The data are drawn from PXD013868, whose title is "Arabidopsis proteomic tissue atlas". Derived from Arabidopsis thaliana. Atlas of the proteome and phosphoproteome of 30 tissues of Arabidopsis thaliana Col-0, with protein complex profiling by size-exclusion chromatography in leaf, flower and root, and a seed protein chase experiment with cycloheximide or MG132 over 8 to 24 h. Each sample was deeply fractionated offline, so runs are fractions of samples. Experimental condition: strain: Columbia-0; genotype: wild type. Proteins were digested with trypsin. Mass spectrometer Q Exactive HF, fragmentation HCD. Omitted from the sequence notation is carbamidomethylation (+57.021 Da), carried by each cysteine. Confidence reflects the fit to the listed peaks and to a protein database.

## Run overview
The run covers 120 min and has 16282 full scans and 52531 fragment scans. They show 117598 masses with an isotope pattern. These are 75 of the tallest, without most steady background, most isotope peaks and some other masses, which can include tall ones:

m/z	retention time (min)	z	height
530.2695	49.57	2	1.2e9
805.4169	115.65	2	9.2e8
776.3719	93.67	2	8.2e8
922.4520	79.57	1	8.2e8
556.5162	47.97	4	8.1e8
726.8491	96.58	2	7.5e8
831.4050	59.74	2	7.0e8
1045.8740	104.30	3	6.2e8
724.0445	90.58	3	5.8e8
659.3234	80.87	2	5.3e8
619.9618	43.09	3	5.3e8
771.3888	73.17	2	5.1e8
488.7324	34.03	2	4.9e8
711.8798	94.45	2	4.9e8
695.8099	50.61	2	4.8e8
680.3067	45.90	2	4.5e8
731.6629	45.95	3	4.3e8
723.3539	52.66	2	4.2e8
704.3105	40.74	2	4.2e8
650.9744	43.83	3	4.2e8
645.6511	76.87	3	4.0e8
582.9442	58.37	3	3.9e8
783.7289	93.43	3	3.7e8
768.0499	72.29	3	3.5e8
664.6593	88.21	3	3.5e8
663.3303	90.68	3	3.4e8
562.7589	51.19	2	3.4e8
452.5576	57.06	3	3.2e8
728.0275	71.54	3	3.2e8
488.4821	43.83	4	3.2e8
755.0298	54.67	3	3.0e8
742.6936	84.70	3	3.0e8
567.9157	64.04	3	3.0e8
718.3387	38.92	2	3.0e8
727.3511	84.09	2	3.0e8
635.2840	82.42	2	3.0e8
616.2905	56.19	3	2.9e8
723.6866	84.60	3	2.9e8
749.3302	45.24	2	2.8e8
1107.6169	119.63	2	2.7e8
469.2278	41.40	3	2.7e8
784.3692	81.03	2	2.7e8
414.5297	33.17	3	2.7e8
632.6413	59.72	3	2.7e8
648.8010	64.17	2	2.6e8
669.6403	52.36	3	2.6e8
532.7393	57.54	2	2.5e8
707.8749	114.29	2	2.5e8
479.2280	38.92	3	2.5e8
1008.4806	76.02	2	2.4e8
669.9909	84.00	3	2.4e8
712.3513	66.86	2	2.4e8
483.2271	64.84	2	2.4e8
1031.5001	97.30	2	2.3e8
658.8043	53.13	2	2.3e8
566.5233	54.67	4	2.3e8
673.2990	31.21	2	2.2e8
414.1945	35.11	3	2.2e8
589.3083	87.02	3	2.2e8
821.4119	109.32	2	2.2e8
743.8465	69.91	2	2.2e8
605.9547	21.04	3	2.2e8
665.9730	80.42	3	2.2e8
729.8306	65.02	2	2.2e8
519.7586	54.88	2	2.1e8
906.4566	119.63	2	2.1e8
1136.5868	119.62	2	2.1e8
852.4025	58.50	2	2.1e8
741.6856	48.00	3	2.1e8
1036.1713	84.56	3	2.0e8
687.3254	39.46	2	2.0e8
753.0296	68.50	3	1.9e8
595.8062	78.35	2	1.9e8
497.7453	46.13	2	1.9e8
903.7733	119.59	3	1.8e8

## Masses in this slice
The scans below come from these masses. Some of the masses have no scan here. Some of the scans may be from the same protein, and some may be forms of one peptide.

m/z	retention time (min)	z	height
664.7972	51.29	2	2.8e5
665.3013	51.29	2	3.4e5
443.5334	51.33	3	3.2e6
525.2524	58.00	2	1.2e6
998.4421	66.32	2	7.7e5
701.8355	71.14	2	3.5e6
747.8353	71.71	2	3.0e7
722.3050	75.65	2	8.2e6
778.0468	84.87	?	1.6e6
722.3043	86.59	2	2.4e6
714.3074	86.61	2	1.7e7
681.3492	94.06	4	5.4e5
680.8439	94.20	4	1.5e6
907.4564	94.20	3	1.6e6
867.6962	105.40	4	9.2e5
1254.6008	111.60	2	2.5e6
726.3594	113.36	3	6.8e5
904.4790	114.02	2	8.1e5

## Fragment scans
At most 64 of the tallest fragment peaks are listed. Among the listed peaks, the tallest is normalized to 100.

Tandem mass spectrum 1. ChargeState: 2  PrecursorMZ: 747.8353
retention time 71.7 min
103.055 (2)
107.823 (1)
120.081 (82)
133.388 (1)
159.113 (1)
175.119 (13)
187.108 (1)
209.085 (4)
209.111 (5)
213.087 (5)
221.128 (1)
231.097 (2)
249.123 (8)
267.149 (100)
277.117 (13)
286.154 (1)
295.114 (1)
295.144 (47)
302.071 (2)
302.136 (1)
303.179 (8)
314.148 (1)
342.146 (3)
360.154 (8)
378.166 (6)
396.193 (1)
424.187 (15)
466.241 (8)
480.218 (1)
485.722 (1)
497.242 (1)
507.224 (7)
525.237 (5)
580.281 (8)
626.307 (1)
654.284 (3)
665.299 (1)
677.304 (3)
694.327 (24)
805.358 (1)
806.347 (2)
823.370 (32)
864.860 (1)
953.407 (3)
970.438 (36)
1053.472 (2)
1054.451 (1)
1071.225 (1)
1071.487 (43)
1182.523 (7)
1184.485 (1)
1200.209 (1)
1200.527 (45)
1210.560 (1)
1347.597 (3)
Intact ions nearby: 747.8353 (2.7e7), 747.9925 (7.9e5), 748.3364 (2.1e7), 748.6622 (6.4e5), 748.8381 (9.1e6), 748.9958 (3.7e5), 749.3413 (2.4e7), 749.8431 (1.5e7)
Best match: FFETFENNYQR
Estimated confidence: 0.99
Protein: Nucleoside hydrolase 3 (NSH3, Q8RY23)
Matched peaks: 120.081 [Imm-F] | 175.119 [y1] | 213.087 [int ET-H2O] | 221.128 [int TF-CO] | 231.097 [int ET] | 249.123 [int TF] | 267.149 [a2] | 277.117 [int FE] | 286.154 [y2-NH3] | 295.144 [b2] | 303.179 [y2] | 360.154 [int FET-H2O] | 378.166 [int FET] | 396.193 [a3] | 424.187 [b3] | 466.241 [y3] | 485.722 [y7++] | 497.242 [a4] | 507.224 [b4-H2O] | 525.237 [b4] | 580.281 [y4] | 665.299 [y10-H2O++] | 677.304 [y5-NH3] | 694.327 [y5] | 805.358 [y6-H2O] | 806.347 [y6-NH3] | 823.370 [y6] | 953.407 [y7-NH3] | 970.438 [y7] | 1053.472 [y8-H2O] | 1054.451 [y8-NH3] | 1071.487 [y8] | 1182.523 [y9-H2O] | 1200.527 [y9] | 1347.597 [y10]

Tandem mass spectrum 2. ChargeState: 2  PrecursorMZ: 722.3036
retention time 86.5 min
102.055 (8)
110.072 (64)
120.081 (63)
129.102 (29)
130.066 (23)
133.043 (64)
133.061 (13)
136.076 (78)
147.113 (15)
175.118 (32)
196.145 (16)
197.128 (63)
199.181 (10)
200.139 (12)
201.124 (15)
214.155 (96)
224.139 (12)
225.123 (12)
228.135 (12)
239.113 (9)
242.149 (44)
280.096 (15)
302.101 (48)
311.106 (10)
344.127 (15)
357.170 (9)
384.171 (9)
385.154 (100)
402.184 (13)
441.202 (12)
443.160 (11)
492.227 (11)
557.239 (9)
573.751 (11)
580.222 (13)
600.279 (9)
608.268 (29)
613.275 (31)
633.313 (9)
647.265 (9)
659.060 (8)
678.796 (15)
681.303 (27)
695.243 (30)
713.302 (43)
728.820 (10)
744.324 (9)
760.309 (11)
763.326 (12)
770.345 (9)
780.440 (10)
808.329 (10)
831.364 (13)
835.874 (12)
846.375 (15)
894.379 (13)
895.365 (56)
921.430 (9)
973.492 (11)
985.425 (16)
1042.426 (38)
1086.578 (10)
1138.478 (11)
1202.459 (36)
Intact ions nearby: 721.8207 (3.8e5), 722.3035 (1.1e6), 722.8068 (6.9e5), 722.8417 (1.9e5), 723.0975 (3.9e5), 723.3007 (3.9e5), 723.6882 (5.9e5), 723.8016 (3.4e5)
Best match: QLCFSLDHYM(+15.99)N
Estimated confidence: 0.99
Protein: Uncharacterized protein (At3g10880, A0A384L851)
Matched peaks: 110.072 [Imm-H] | 120.081 [Imm-F] | 133.043 [Imm-C(cam)] | 133.061 [y1] | 136.076 [Imm-Y] | 201.124 [int SL] | 214.155 [a2] | 224.139 [b2-H2O] | 225.123 [b2-NH3] | 242.149 [b2] | 280.096 [y2] | 311.106 [int YM(+15.99)] | 384.171 [b3-H2O] | 385.154 [b3-NH3] | 402.184 [b3] | 443.160 [y3] | 492.227 [b8-H2O++] | 573.751 [b9-H2O++] | 580.222 [y4] | 695.243 [y5] | 713.302 [prec-H2O++] | 808.329 [y6] | 831.364 [y7-CH4SO] | 846.375 [b7-H2O] | 895.365 [y7] | 1042.426 [y8] | 1202.459 [y9]

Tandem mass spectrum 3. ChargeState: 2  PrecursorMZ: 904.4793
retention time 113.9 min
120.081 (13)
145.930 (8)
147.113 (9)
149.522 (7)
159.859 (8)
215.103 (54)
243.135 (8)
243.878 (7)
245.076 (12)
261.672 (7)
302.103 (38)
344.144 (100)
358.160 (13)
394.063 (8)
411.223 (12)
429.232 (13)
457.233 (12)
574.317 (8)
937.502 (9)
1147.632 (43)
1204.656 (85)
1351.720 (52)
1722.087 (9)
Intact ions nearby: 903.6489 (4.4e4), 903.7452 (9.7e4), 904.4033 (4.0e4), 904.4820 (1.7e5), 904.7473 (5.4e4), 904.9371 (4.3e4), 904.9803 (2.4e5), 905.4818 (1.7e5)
Best match: VDEIFGPINESLFSIK
Estimated confidence: 0.90
Protein: Putative H/ACA ribonucleoprotein complex subunit 1-like protein 1 (At3g03920, Q8VZT0) (or a close relative)
Matched peaks: 120.081 [Imm-F] | 147.113 [y1] | 215.103 [b2] | 243.135 [int EI] | 245.076 [int DE] | 344.144 [b3] | 358.160 [int DEI] | 429.232 [a4] | 457.233 [b4] | 574.317 [y10++] | 937.502 [y8] | 1147.632 [y10] | 1204.656 [y11] | 1351.720 [y12]

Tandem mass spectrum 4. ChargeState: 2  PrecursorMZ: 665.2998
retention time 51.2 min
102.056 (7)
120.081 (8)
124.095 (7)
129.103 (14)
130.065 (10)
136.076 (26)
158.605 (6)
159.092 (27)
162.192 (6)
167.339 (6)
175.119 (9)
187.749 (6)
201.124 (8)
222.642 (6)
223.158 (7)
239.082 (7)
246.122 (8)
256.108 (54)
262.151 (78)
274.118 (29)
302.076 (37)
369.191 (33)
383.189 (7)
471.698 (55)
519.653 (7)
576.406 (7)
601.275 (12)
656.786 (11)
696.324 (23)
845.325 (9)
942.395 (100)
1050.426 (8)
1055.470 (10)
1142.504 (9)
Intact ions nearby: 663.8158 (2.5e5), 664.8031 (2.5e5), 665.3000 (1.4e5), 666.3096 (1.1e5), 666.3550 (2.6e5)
Best match: WSLPEDHSDSR via the M+1 peak
Estimated confidence: 0.99
Protein: Kinesin-like protein KIN-14J (KIN14J, B3H6Z8)
Matched peaks: 102.056 [Imm-E] | 159.092 [Imm-W] | 175.119 [y1] | 201.124 [int SL] | 246.122 [a2] | 256.108 [b2-H2O] | 262.151 [y2] | 274.118 [b2] | 369.191 [b3-H2O] | 471.698 [y8++] | 601.275 [y5] | 845.325 [y7] | 942.395 [y8] | 1055.470 [y9] | 1142.504 [y10]

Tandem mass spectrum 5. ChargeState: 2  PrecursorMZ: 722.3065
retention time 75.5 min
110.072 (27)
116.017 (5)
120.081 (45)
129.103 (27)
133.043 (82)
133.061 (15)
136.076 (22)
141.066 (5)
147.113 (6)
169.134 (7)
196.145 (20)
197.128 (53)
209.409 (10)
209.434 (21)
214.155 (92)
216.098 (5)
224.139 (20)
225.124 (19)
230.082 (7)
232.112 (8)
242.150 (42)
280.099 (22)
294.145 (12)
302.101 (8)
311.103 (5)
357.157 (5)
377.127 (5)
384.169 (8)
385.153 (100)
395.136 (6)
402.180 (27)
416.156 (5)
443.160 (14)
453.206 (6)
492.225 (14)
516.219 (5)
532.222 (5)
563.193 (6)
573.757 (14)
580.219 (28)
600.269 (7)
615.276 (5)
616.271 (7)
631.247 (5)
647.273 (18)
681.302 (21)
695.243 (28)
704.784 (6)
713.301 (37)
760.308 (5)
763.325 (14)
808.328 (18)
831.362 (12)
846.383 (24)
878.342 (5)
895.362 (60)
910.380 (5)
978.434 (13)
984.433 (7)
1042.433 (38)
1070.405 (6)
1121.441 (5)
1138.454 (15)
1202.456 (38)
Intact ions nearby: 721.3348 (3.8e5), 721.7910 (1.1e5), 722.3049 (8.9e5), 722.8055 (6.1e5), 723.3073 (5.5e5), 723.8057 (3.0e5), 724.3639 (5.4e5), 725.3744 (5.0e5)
Same precursor as scan 2, but 11 min earlier. Recurring here: scan 2's y2, y3, y4, y5, y6, y7, y8 and y9.
Best match: QLCFSLDHYM(+15.99)N
Estimated confidence: 0.99
Protein: Uncharacterized protein (At3g10880, A0A384L851)
Matched peaks: 110.072 [Imm-H] | 120.081 [Imm-F] | 133.043 [Imm-C(cam)] | 133.061 [y1] | 136.076 [Imm-Y] | 214.155 [a2] | 216.098 [y2-CH4SO] | 224.139 [b2-H2O] | 225.124 [b2-NH3] | 242.150 [b2] | 280.099 [y2] | 377.127 [int CFS-H2O] | 384.169 [b3-H2O] | 385.153 [b3-NH3] | 395.136 [int CFS] | 402.180 [b3] | 416.156 [int DHY] | 443.160 [y3] | 453.206 [int SLDH] | 492.225 [b8-H2O++] | 516.219 [y4-CH4SO] | 532.222 [b4-NH3] | 563.193 [y4-NH3] | 573.757 [b9-H2O++] | 580.219 [y4] | 631.247 [y5-CH4SO] | 647.273 [b10-H2O++] | 695.243 [y5] | 713.301 [prec-H2O++] | 808.328 [y6] | 831.362 [y7-CH4SO] | 846.383 [b7-H2O] | 878.342 [y7-NH3] | 895.362 [y7] | 978.434 [y8-CH4SO] | 984.433 [b8-NH3] | 1042.433 [y8] | 1202.456 [y9]

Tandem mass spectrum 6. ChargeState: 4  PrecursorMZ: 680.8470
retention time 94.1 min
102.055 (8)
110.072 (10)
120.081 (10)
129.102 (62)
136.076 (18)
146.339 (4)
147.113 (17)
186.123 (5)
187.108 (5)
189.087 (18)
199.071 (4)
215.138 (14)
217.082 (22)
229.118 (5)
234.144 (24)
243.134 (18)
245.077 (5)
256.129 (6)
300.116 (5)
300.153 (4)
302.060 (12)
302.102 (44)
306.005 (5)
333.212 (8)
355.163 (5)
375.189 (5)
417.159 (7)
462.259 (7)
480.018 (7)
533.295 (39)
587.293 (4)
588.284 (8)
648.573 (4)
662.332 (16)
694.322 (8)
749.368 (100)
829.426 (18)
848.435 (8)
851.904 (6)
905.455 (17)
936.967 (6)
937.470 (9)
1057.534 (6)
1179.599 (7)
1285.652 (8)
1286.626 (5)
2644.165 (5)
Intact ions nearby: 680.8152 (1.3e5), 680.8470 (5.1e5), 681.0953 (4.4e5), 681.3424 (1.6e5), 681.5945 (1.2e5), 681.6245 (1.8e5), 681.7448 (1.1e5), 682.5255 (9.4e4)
Best match: IEKLESELDEVKECLGVSEAEVSK
Estimated confidence: 0.99
Protein: Uncharacterized protein (At3g10880, A0A384L851)
Matched peaks: 102.055 [Imm-E] | 129.102 [y1-H2O] | 147.113 [y1] | 187.108 [int VS] | 189.087 [int ES-CO] | 199.071 [int ES-H2O] | 215.138 [a2] | 217.082 [int ES] | 229.118 [int LD] | 234.144 [y2] | 243.134 [b2] | 245.077 [int DE] | 300.153 [int AEV] | 333.212 [y3] | 375.189 [y7++] | 417.159 [int SEAE] | 462.259 [y4] | 533.295 [y5] | 588.284 [y21++++] | 662.332 [y6] | 749.368 [y7] | 829.426 [b7] | 848.435 [y8] | 851.904 [b14++] | 905.455 [y9] | 936.967 [b16++] | 937.470 [y17-H2O++] | 1057.534 [b9] | 1285.652 [b11]

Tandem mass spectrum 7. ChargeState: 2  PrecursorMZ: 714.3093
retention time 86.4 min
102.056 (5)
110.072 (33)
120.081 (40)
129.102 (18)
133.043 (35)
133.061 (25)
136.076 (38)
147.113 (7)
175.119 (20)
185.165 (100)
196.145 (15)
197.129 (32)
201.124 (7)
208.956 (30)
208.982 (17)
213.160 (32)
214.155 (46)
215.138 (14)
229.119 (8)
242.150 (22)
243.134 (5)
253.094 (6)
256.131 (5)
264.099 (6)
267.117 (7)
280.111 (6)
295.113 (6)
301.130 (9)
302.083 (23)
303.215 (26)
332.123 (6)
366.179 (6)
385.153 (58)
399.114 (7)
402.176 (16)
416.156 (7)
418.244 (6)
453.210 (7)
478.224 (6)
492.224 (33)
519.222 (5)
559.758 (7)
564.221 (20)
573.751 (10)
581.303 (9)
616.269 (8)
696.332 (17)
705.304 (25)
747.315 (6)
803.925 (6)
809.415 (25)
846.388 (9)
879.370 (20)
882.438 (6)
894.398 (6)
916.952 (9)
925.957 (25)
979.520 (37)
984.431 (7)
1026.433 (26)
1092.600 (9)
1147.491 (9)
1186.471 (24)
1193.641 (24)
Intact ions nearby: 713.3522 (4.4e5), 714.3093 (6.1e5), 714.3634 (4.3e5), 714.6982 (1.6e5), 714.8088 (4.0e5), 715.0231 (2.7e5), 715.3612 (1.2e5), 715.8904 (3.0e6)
Relative to scan 2, the neutral mass is about 15.99 Da lighter. Recurring here: that scan's b2, b3 and y1. Shifted by that mass: that scan's y4 to 564.221, y7 to 879.370, y8 to 1026.433, y9 to 1186.471.
Best match: QLCFSLDHYMN
Estimated confidence: 0.99
Protein: Uncharacterized protein (At3g10880, A0A384L851)
Matched peaks: 110.072 [Imm-H] | 120.081 [Imm-F] | 133.043 [Imm-C(cam)] | 133.061 [y1] | 136.076 [Imm-Y] | 201.124 [int SL] | 214.155 [a2] | 229.119 [int LD] | 242.150 [b2] | 253.094 [int DH] | 264.099 [y2] | 267.117 [int YM-CO] | 295.113 [int YM] | 301.130 [int HY] | 366.179 [int LDH] | 385.153 [b3-NH3] | 402.176 [b3] | 416.156 [int DHY] | 453.210 [int SLDH] | 492.224 [b8-H2O++] | 564.221 [y4] | 573.751 [b9-H2O++] | 705.304 [prec-H2O++] | 846.388 [b7-H2O] | 879.370 [y7] | 984.431 [b8-NH3] | 1026.433 [y8] | 1147.491 [b9-NH3] | 1186.471 [y9]

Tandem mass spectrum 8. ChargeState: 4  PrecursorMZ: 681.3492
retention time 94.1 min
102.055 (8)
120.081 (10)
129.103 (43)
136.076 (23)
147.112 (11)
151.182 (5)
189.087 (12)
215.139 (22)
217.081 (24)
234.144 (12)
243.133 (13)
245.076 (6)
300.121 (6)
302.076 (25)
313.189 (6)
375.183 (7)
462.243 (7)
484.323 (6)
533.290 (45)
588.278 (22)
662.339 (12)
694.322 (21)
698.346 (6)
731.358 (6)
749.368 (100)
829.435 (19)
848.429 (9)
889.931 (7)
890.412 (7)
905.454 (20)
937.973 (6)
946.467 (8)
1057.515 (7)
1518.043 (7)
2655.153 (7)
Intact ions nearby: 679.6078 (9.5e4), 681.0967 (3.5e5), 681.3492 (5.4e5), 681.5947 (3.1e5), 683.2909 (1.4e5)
Best match: IEKLESELDEVKECLGVSEAEVSK via the M+2 peak
Estimated confidence: 0.90
Protein: Uncharacterized protein (At3g10880, A0A384L851)
Matched peaks: 102.055 [Imm-E] | 129.103 [y1-H2O] | 147.112 [y1] | 189.087 [int ES-CO] | 215.139 [a2] | 217.081 [int ES] | 234.144 [y2] | 243.133 [b2] | 245.076 [int DE] | 375.183 [y7++] | 533.290 [y5] | 662.339 [y6] | 731.358 [y7-H2O] | 749.368 [y7] | 829.435 [b7] | 848.429 [y8] | 889.931 [y16++] | 905.454 [y9] | 946.467 [y17++]

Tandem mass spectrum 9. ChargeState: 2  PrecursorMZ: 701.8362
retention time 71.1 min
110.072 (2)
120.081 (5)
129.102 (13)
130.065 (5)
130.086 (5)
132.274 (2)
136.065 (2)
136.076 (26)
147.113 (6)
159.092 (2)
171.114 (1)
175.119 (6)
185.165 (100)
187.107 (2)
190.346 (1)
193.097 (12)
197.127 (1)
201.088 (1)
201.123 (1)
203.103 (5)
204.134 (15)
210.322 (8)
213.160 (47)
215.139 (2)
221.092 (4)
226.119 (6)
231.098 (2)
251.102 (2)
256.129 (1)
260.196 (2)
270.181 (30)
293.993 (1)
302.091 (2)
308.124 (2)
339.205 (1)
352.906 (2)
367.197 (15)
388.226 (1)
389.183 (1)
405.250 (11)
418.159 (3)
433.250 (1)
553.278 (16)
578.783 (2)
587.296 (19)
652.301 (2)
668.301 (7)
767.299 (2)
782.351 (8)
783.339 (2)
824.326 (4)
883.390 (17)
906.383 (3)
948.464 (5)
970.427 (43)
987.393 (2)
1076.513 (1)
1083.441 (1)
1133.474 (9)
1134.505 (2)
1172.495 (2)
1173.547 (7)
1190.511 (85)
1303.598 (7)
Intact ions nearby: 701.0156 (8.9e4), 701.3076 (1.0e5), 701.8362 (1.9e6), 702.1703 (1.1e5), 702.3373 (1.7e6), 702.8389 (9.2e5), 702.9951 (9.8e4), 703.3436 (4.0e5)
Best match: VLGYSTNDWYGK
Estimated confidence: 0.99
Protein: Probable inactive purple acid phosphatase 24 (PAP24, Q8H1R2)
Matched peaks: 129.102 [y1-H2O] | 130.086 [y1-NH3] | 136.076 [Imm-Y] | 147.113 [y1] | 159.092 [Imm-W] | 171.114 [int LG] | 185.165 [a2] | 187.107 [y2-NH3] | 193.097 [int GY-CO] | 204.134 [y2] | 213.160 [b2] | 221.092 [int GY] | 251.102 [int YS] | 270.181 [b3] | 308.124 [int GYS] | 367.197 [y3] | 405.250 [a4] | 418.159 [int STND] | 433.250 [b4] | 553.278 [y4] | 652.301 [y11++] | 668.301 [y5] | 782.351 [y6] | 883.390 [y7] | 970.427 [y8] | 1172.495 [y10-H2O] | 1190.511 [y10] | 1303.598 [y11]

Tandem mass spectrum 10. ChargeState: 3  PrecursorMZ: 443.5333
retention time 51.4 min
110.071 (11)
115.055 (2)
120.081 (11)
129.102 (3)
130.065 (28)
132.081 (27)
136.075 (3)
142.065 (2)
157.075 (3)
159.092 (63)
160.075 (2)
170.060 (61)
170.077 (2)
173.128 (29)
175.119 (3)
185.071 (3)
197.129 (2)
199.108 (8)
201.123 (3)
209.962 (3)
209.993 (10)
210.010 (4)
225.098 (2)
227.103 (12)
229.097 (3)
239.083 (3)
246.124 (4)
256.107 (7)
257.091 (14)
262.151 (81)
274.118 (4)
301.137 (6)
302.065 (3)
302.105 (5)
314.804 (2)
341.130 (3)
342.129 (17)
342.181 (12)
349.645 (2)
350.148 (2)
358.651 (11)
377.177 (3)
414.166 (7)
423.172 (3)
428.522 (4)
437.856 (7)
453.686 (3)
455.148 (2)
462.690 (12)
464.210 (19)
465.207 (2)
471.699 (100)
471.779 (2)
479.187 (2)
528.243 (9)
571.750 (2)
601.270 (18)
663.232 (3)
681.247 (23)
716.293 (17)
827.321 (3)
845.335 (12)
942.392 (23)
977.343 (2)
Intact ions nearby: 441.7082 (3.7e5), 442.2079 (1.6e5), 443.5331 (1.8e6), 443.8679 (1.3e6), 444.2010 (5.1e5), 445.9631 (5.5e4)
Best match: WSLPEDHSDSR
Estimated confidence: 0.99
Protein: Kinesin-like protein KIN-14J (KIN14J, B3H6Z8)
Matched peaks: 110.071 [Imm-H] | 159.092 [Imm-W] | 173.128 [int SL-CO] | 175.119 [y1] | 199.108 [int PE-CO] | 201.123 [int SL] | 225.098 [int HS] | 227.103 [int PE] | 246.124 [a2] | 256.107 [b2-H2O] | 262.151 [y2] | 274.118 [b2] | 301.137 [y5++] | 314.804 [y8+++] | 342.129 [int PED] | 349.645 [y6-H2O++] | 358.651 [y6++] | 377.177 [y3] | 414.166 [y7-H2O++] | 423.172 [y7++] | 437.856 [prec-NH3+++] | 462.690 [y8-H2O++] | 464.210 [y4] | 471.699 [y8++] | 479.187 [int PEDH] | 528.243 [y9++] | 571.750 [y10++] | 601.270 [y5] | 681.247 [int PEDHSD] | 716.293 [y6] | 827.321 [y7-H2O] | 845.335 [y7] | 942.392 [y8]

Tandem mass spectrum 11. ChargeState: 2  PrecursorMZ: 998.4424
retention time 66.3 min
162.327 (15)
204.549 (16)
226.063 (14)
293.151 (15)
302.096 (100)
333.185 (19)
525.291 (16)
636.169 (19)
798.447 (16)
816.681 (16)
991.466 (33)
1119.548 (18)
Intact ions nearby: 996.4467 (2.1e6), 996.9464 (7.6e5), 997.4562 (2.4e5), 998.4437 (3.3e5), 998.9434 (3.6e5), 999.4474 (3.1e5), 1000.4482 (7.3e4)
Best match: GYGFCEYKDEETALSAR
Estimated confidence: 0.60
Protein: Cleavage stimulating factor 64 (CSTF64, Q9M9G6), if the peptide is right
Matched peaks: 333.185 [y3] | 991.466 [y9] | 1119.548 [y10]

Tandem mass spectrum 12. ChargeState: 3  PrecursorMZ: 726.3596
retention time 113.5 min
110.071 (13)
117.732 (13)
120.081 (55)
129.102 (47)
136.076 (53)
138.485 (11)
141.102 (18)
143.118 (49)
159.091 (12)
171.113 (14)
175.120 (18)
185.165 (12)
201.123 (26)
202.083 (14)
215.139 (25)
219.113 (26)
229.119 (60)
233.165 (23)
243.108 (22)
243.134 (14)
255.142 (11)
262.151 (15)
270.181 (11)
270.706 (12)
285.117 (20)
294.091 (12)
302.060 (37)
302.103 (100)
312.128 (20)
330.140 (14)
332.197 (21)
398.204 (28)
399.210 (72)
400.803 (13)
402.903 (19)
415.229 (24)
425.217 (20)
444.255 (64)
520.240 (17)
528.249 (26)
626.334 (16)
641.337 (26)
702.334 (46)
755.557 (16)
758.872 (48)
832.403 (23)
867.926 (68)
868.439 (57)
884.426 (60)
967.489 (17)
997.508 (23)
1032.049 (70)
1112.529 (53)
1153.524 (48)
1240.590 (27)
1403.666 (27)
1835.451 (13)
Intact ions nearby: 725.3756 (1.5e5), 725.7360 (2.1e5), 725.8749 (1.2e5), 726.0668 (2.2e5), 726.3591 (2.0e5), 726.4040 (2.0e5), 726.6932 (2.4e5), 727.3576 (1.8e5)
Best match: AGNSLAFLYQDINELEHSR
Estimated confidence: 0.99
Protein: ceramide glucosyltransferase (AT9943_LOCUS7168, A0A7G2EAA4)
Matched peaks: 110.071 [Imm-H] | 120.081 [Imm-F] | 136.076 [Imm-Y] | 175.120 [y1] | 201.123 [int SL] | 202.083 [int NS] | 215.139 [int EL-CO] | 219.113 [int AF] | 229.119 [int DI] | 243.108 [b3] | 243.134 [int EL] | 262.151 [y2] | 312.128 [b4-H2O] | 330.140 [b4] | 332.197 [int LAF] | 399.210 [y3] | 425.217 [b5-H2O] | 520.240 [int LYQD] | 528.249 [y4] | 641.337 [y5] | 702.334 [y11++] | 758.872 [y12++] | 832.403 [y13++] | 867.926 [y14++] | 884.426 [y7] | 997.508 [y8] | 1112.529 [y9] | 1240.590 [y10] | 1403.666 [y11]

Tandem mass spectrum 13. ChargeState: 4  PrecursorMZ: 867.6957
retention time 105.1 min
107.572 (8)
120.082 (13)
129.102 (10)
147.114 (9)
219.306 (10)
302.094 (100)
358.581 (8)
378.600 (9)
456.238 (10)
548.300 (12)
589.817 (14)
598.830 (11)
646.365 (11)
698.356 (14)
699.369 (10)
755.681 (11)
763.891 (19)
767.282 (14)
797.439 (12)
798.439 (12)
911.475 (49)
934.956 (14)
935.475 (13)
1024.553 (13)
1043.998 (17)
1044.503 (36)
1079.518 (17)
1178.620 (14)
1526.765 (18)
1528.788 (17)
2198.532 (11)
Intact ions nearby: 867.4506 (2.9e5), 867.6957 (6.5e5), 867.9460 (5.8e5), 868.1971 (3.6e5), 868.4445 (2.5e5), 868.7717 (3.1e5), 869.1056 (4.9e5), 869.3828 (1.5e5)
Best match: HTVFGGVVGGLATLAAM(+15.99)ENVPVDESDRPLEEIK via the M+1 peak
Estimated confidence: 0.90
Protein: Peptidyl-prolyl cis-trans isomerase CYP65 (CYP65, Q9FJX0)
Matched peaks: 120.082 [Imm-F] | 129.102 [y1-H2O] | 147.114 [y1] | 456.238 [b10++] | 548.300 [b12++] | 589.817 [b13-H2O++] | 598.830 [b13++] | 646.365 [b14-H2O++] | 698.356 [b7] | 763.891 [y13++] | 797.439 [b8] | 798.439 [b8 isotope] | 911.475 [b10] | 934.956 [y16++] | 1024.553 [b11] | 1043.998 [y18++] | 1044.503 [y18++ isotope] | 1079.518 [y19++] | 1178.620 [b13-H2O] | 1526.765 [y13]

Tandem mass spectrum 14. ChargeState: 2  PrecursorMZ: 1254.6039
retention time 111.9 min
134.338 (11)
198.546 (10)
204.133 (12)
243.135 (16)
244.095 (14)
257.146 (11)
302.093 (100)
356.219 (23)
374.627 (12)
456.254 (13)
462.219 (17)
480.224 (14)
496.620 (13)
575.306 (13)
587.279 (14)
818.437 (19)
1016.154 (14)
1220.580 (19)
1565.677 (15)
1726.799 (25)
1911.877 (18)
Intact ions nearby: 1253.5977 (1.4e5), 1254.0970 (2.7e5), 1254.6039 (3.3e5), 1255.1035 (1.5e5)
Best match: none found

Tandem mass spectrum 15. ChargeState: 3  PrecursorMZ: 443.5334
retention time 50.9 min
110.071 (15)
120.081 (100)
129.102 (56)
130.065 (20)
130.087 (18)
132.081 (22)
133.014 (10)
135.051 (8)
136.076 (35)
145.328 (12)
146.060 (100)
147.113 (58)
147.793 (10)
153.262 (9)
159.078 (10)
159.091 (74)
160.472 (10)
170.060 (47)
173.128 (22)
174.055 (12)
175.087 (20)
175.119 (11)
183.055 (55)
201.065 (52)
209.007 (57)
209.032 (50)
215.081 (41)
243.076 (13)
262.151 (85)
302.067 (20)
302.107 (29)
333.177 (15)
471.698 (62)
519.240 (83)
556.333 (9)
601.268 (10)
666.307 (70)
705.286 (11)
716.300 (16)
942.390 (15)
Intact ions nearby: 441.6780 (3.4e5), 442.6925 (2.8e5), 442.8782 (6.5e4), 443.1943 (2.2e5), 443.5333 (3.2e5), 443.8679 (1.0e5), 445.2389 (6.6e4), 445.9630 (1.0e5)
Same precursor as scan 10. Recurring here: scan 10's y1, y2, y5, y6, y8 and y8++.
Best match: WSLPEDHSDSR
Estimated confidence: 0.99
Protein: Kinesin-like protein KIN-14J (KIN14J, B3H6Z8)
Matched peaks: 110.071 [Imm-H] | 159.091 [Imm-W] | 175.119 [y1] | 262.151 [y2] | 471.698 [y8++] | 519.240 [y9-H2O++] | 601.268 [y5] | 716.300 [y6] | 942.390 [y8]

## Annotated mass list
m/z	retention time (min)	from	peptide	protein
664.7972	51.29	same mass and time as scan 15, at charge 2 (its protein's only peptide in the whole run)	WSLPEDHSDSR	KIN14J (rests on one peptide)
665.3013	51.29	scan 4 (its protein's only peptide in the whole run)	WSLPEDHSDSR via the M+1 peak	KIN14J (rests on one peptide)
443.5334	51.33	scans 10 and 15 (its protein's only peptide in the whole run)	WSLPEDHSDSR	KIN14J (rests on one peptide)
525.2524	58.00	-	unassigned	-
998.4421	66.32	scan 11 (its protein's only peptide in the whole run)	GYGFCEYKDEETALSAR (uncertain)	CSTF64, if the peptide is right (rests on one peptide)
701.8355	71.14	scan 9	VLGYSTNDWYGK	PAP24
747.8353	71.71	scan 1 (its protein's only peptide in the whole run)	FFETFENNYQR	NSH3 (rests on one peptide)
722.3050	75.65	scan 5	QLCFSLDHYM(+15.99)N	Uncharacterized protein (A0A384L851)
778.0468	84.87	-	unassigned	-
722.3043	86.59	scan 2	QLCFSLDHYM(+15.99)N	Uncharacterized protein (A0A384L851)
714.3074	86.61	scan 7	QLCFSLDHYMN	Uncharacterized protein (A0A384L851)
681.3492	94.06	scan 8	IEKLESELDEVKECLGVSEAEVSK via the M+2 peak	Uncharacterized protein (A0A384L851)
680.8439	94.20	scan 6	IEKLESELDEVKECLGVSEAEVSK	Uncharacterized protein (A0A384L851)
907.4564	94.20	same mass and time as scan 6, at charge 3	IEKLESELDEVKECLGVSEAEVSK	Uncharacterized protein (A0A384L851)
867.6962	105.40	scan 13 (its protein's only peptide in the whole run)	HTVFGGVVGGLATLAAM(+15.99)ENVPVDESDRPLEEIK via the M+1 peak	CYP65 (rests on one peptide)
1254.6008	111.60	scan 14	unassigned	-
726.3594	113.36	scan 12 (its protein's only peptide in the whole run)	AGNSLAFLYQDINELEHSR	ceramide glucosyltransferase (A0A7G2EAA4) (rests on one peptide)
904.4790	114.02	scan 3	VDEIFGPINESLFSIK	At3g03920 (or a close relative)

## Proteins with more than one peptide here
- Scans 2, 5, 6, 7 and 8: 2 peptides of Uncharacterized protein (At3g10880, A0A384L851). These scans cover residues 185-208 and 309-319 of its 319 residues.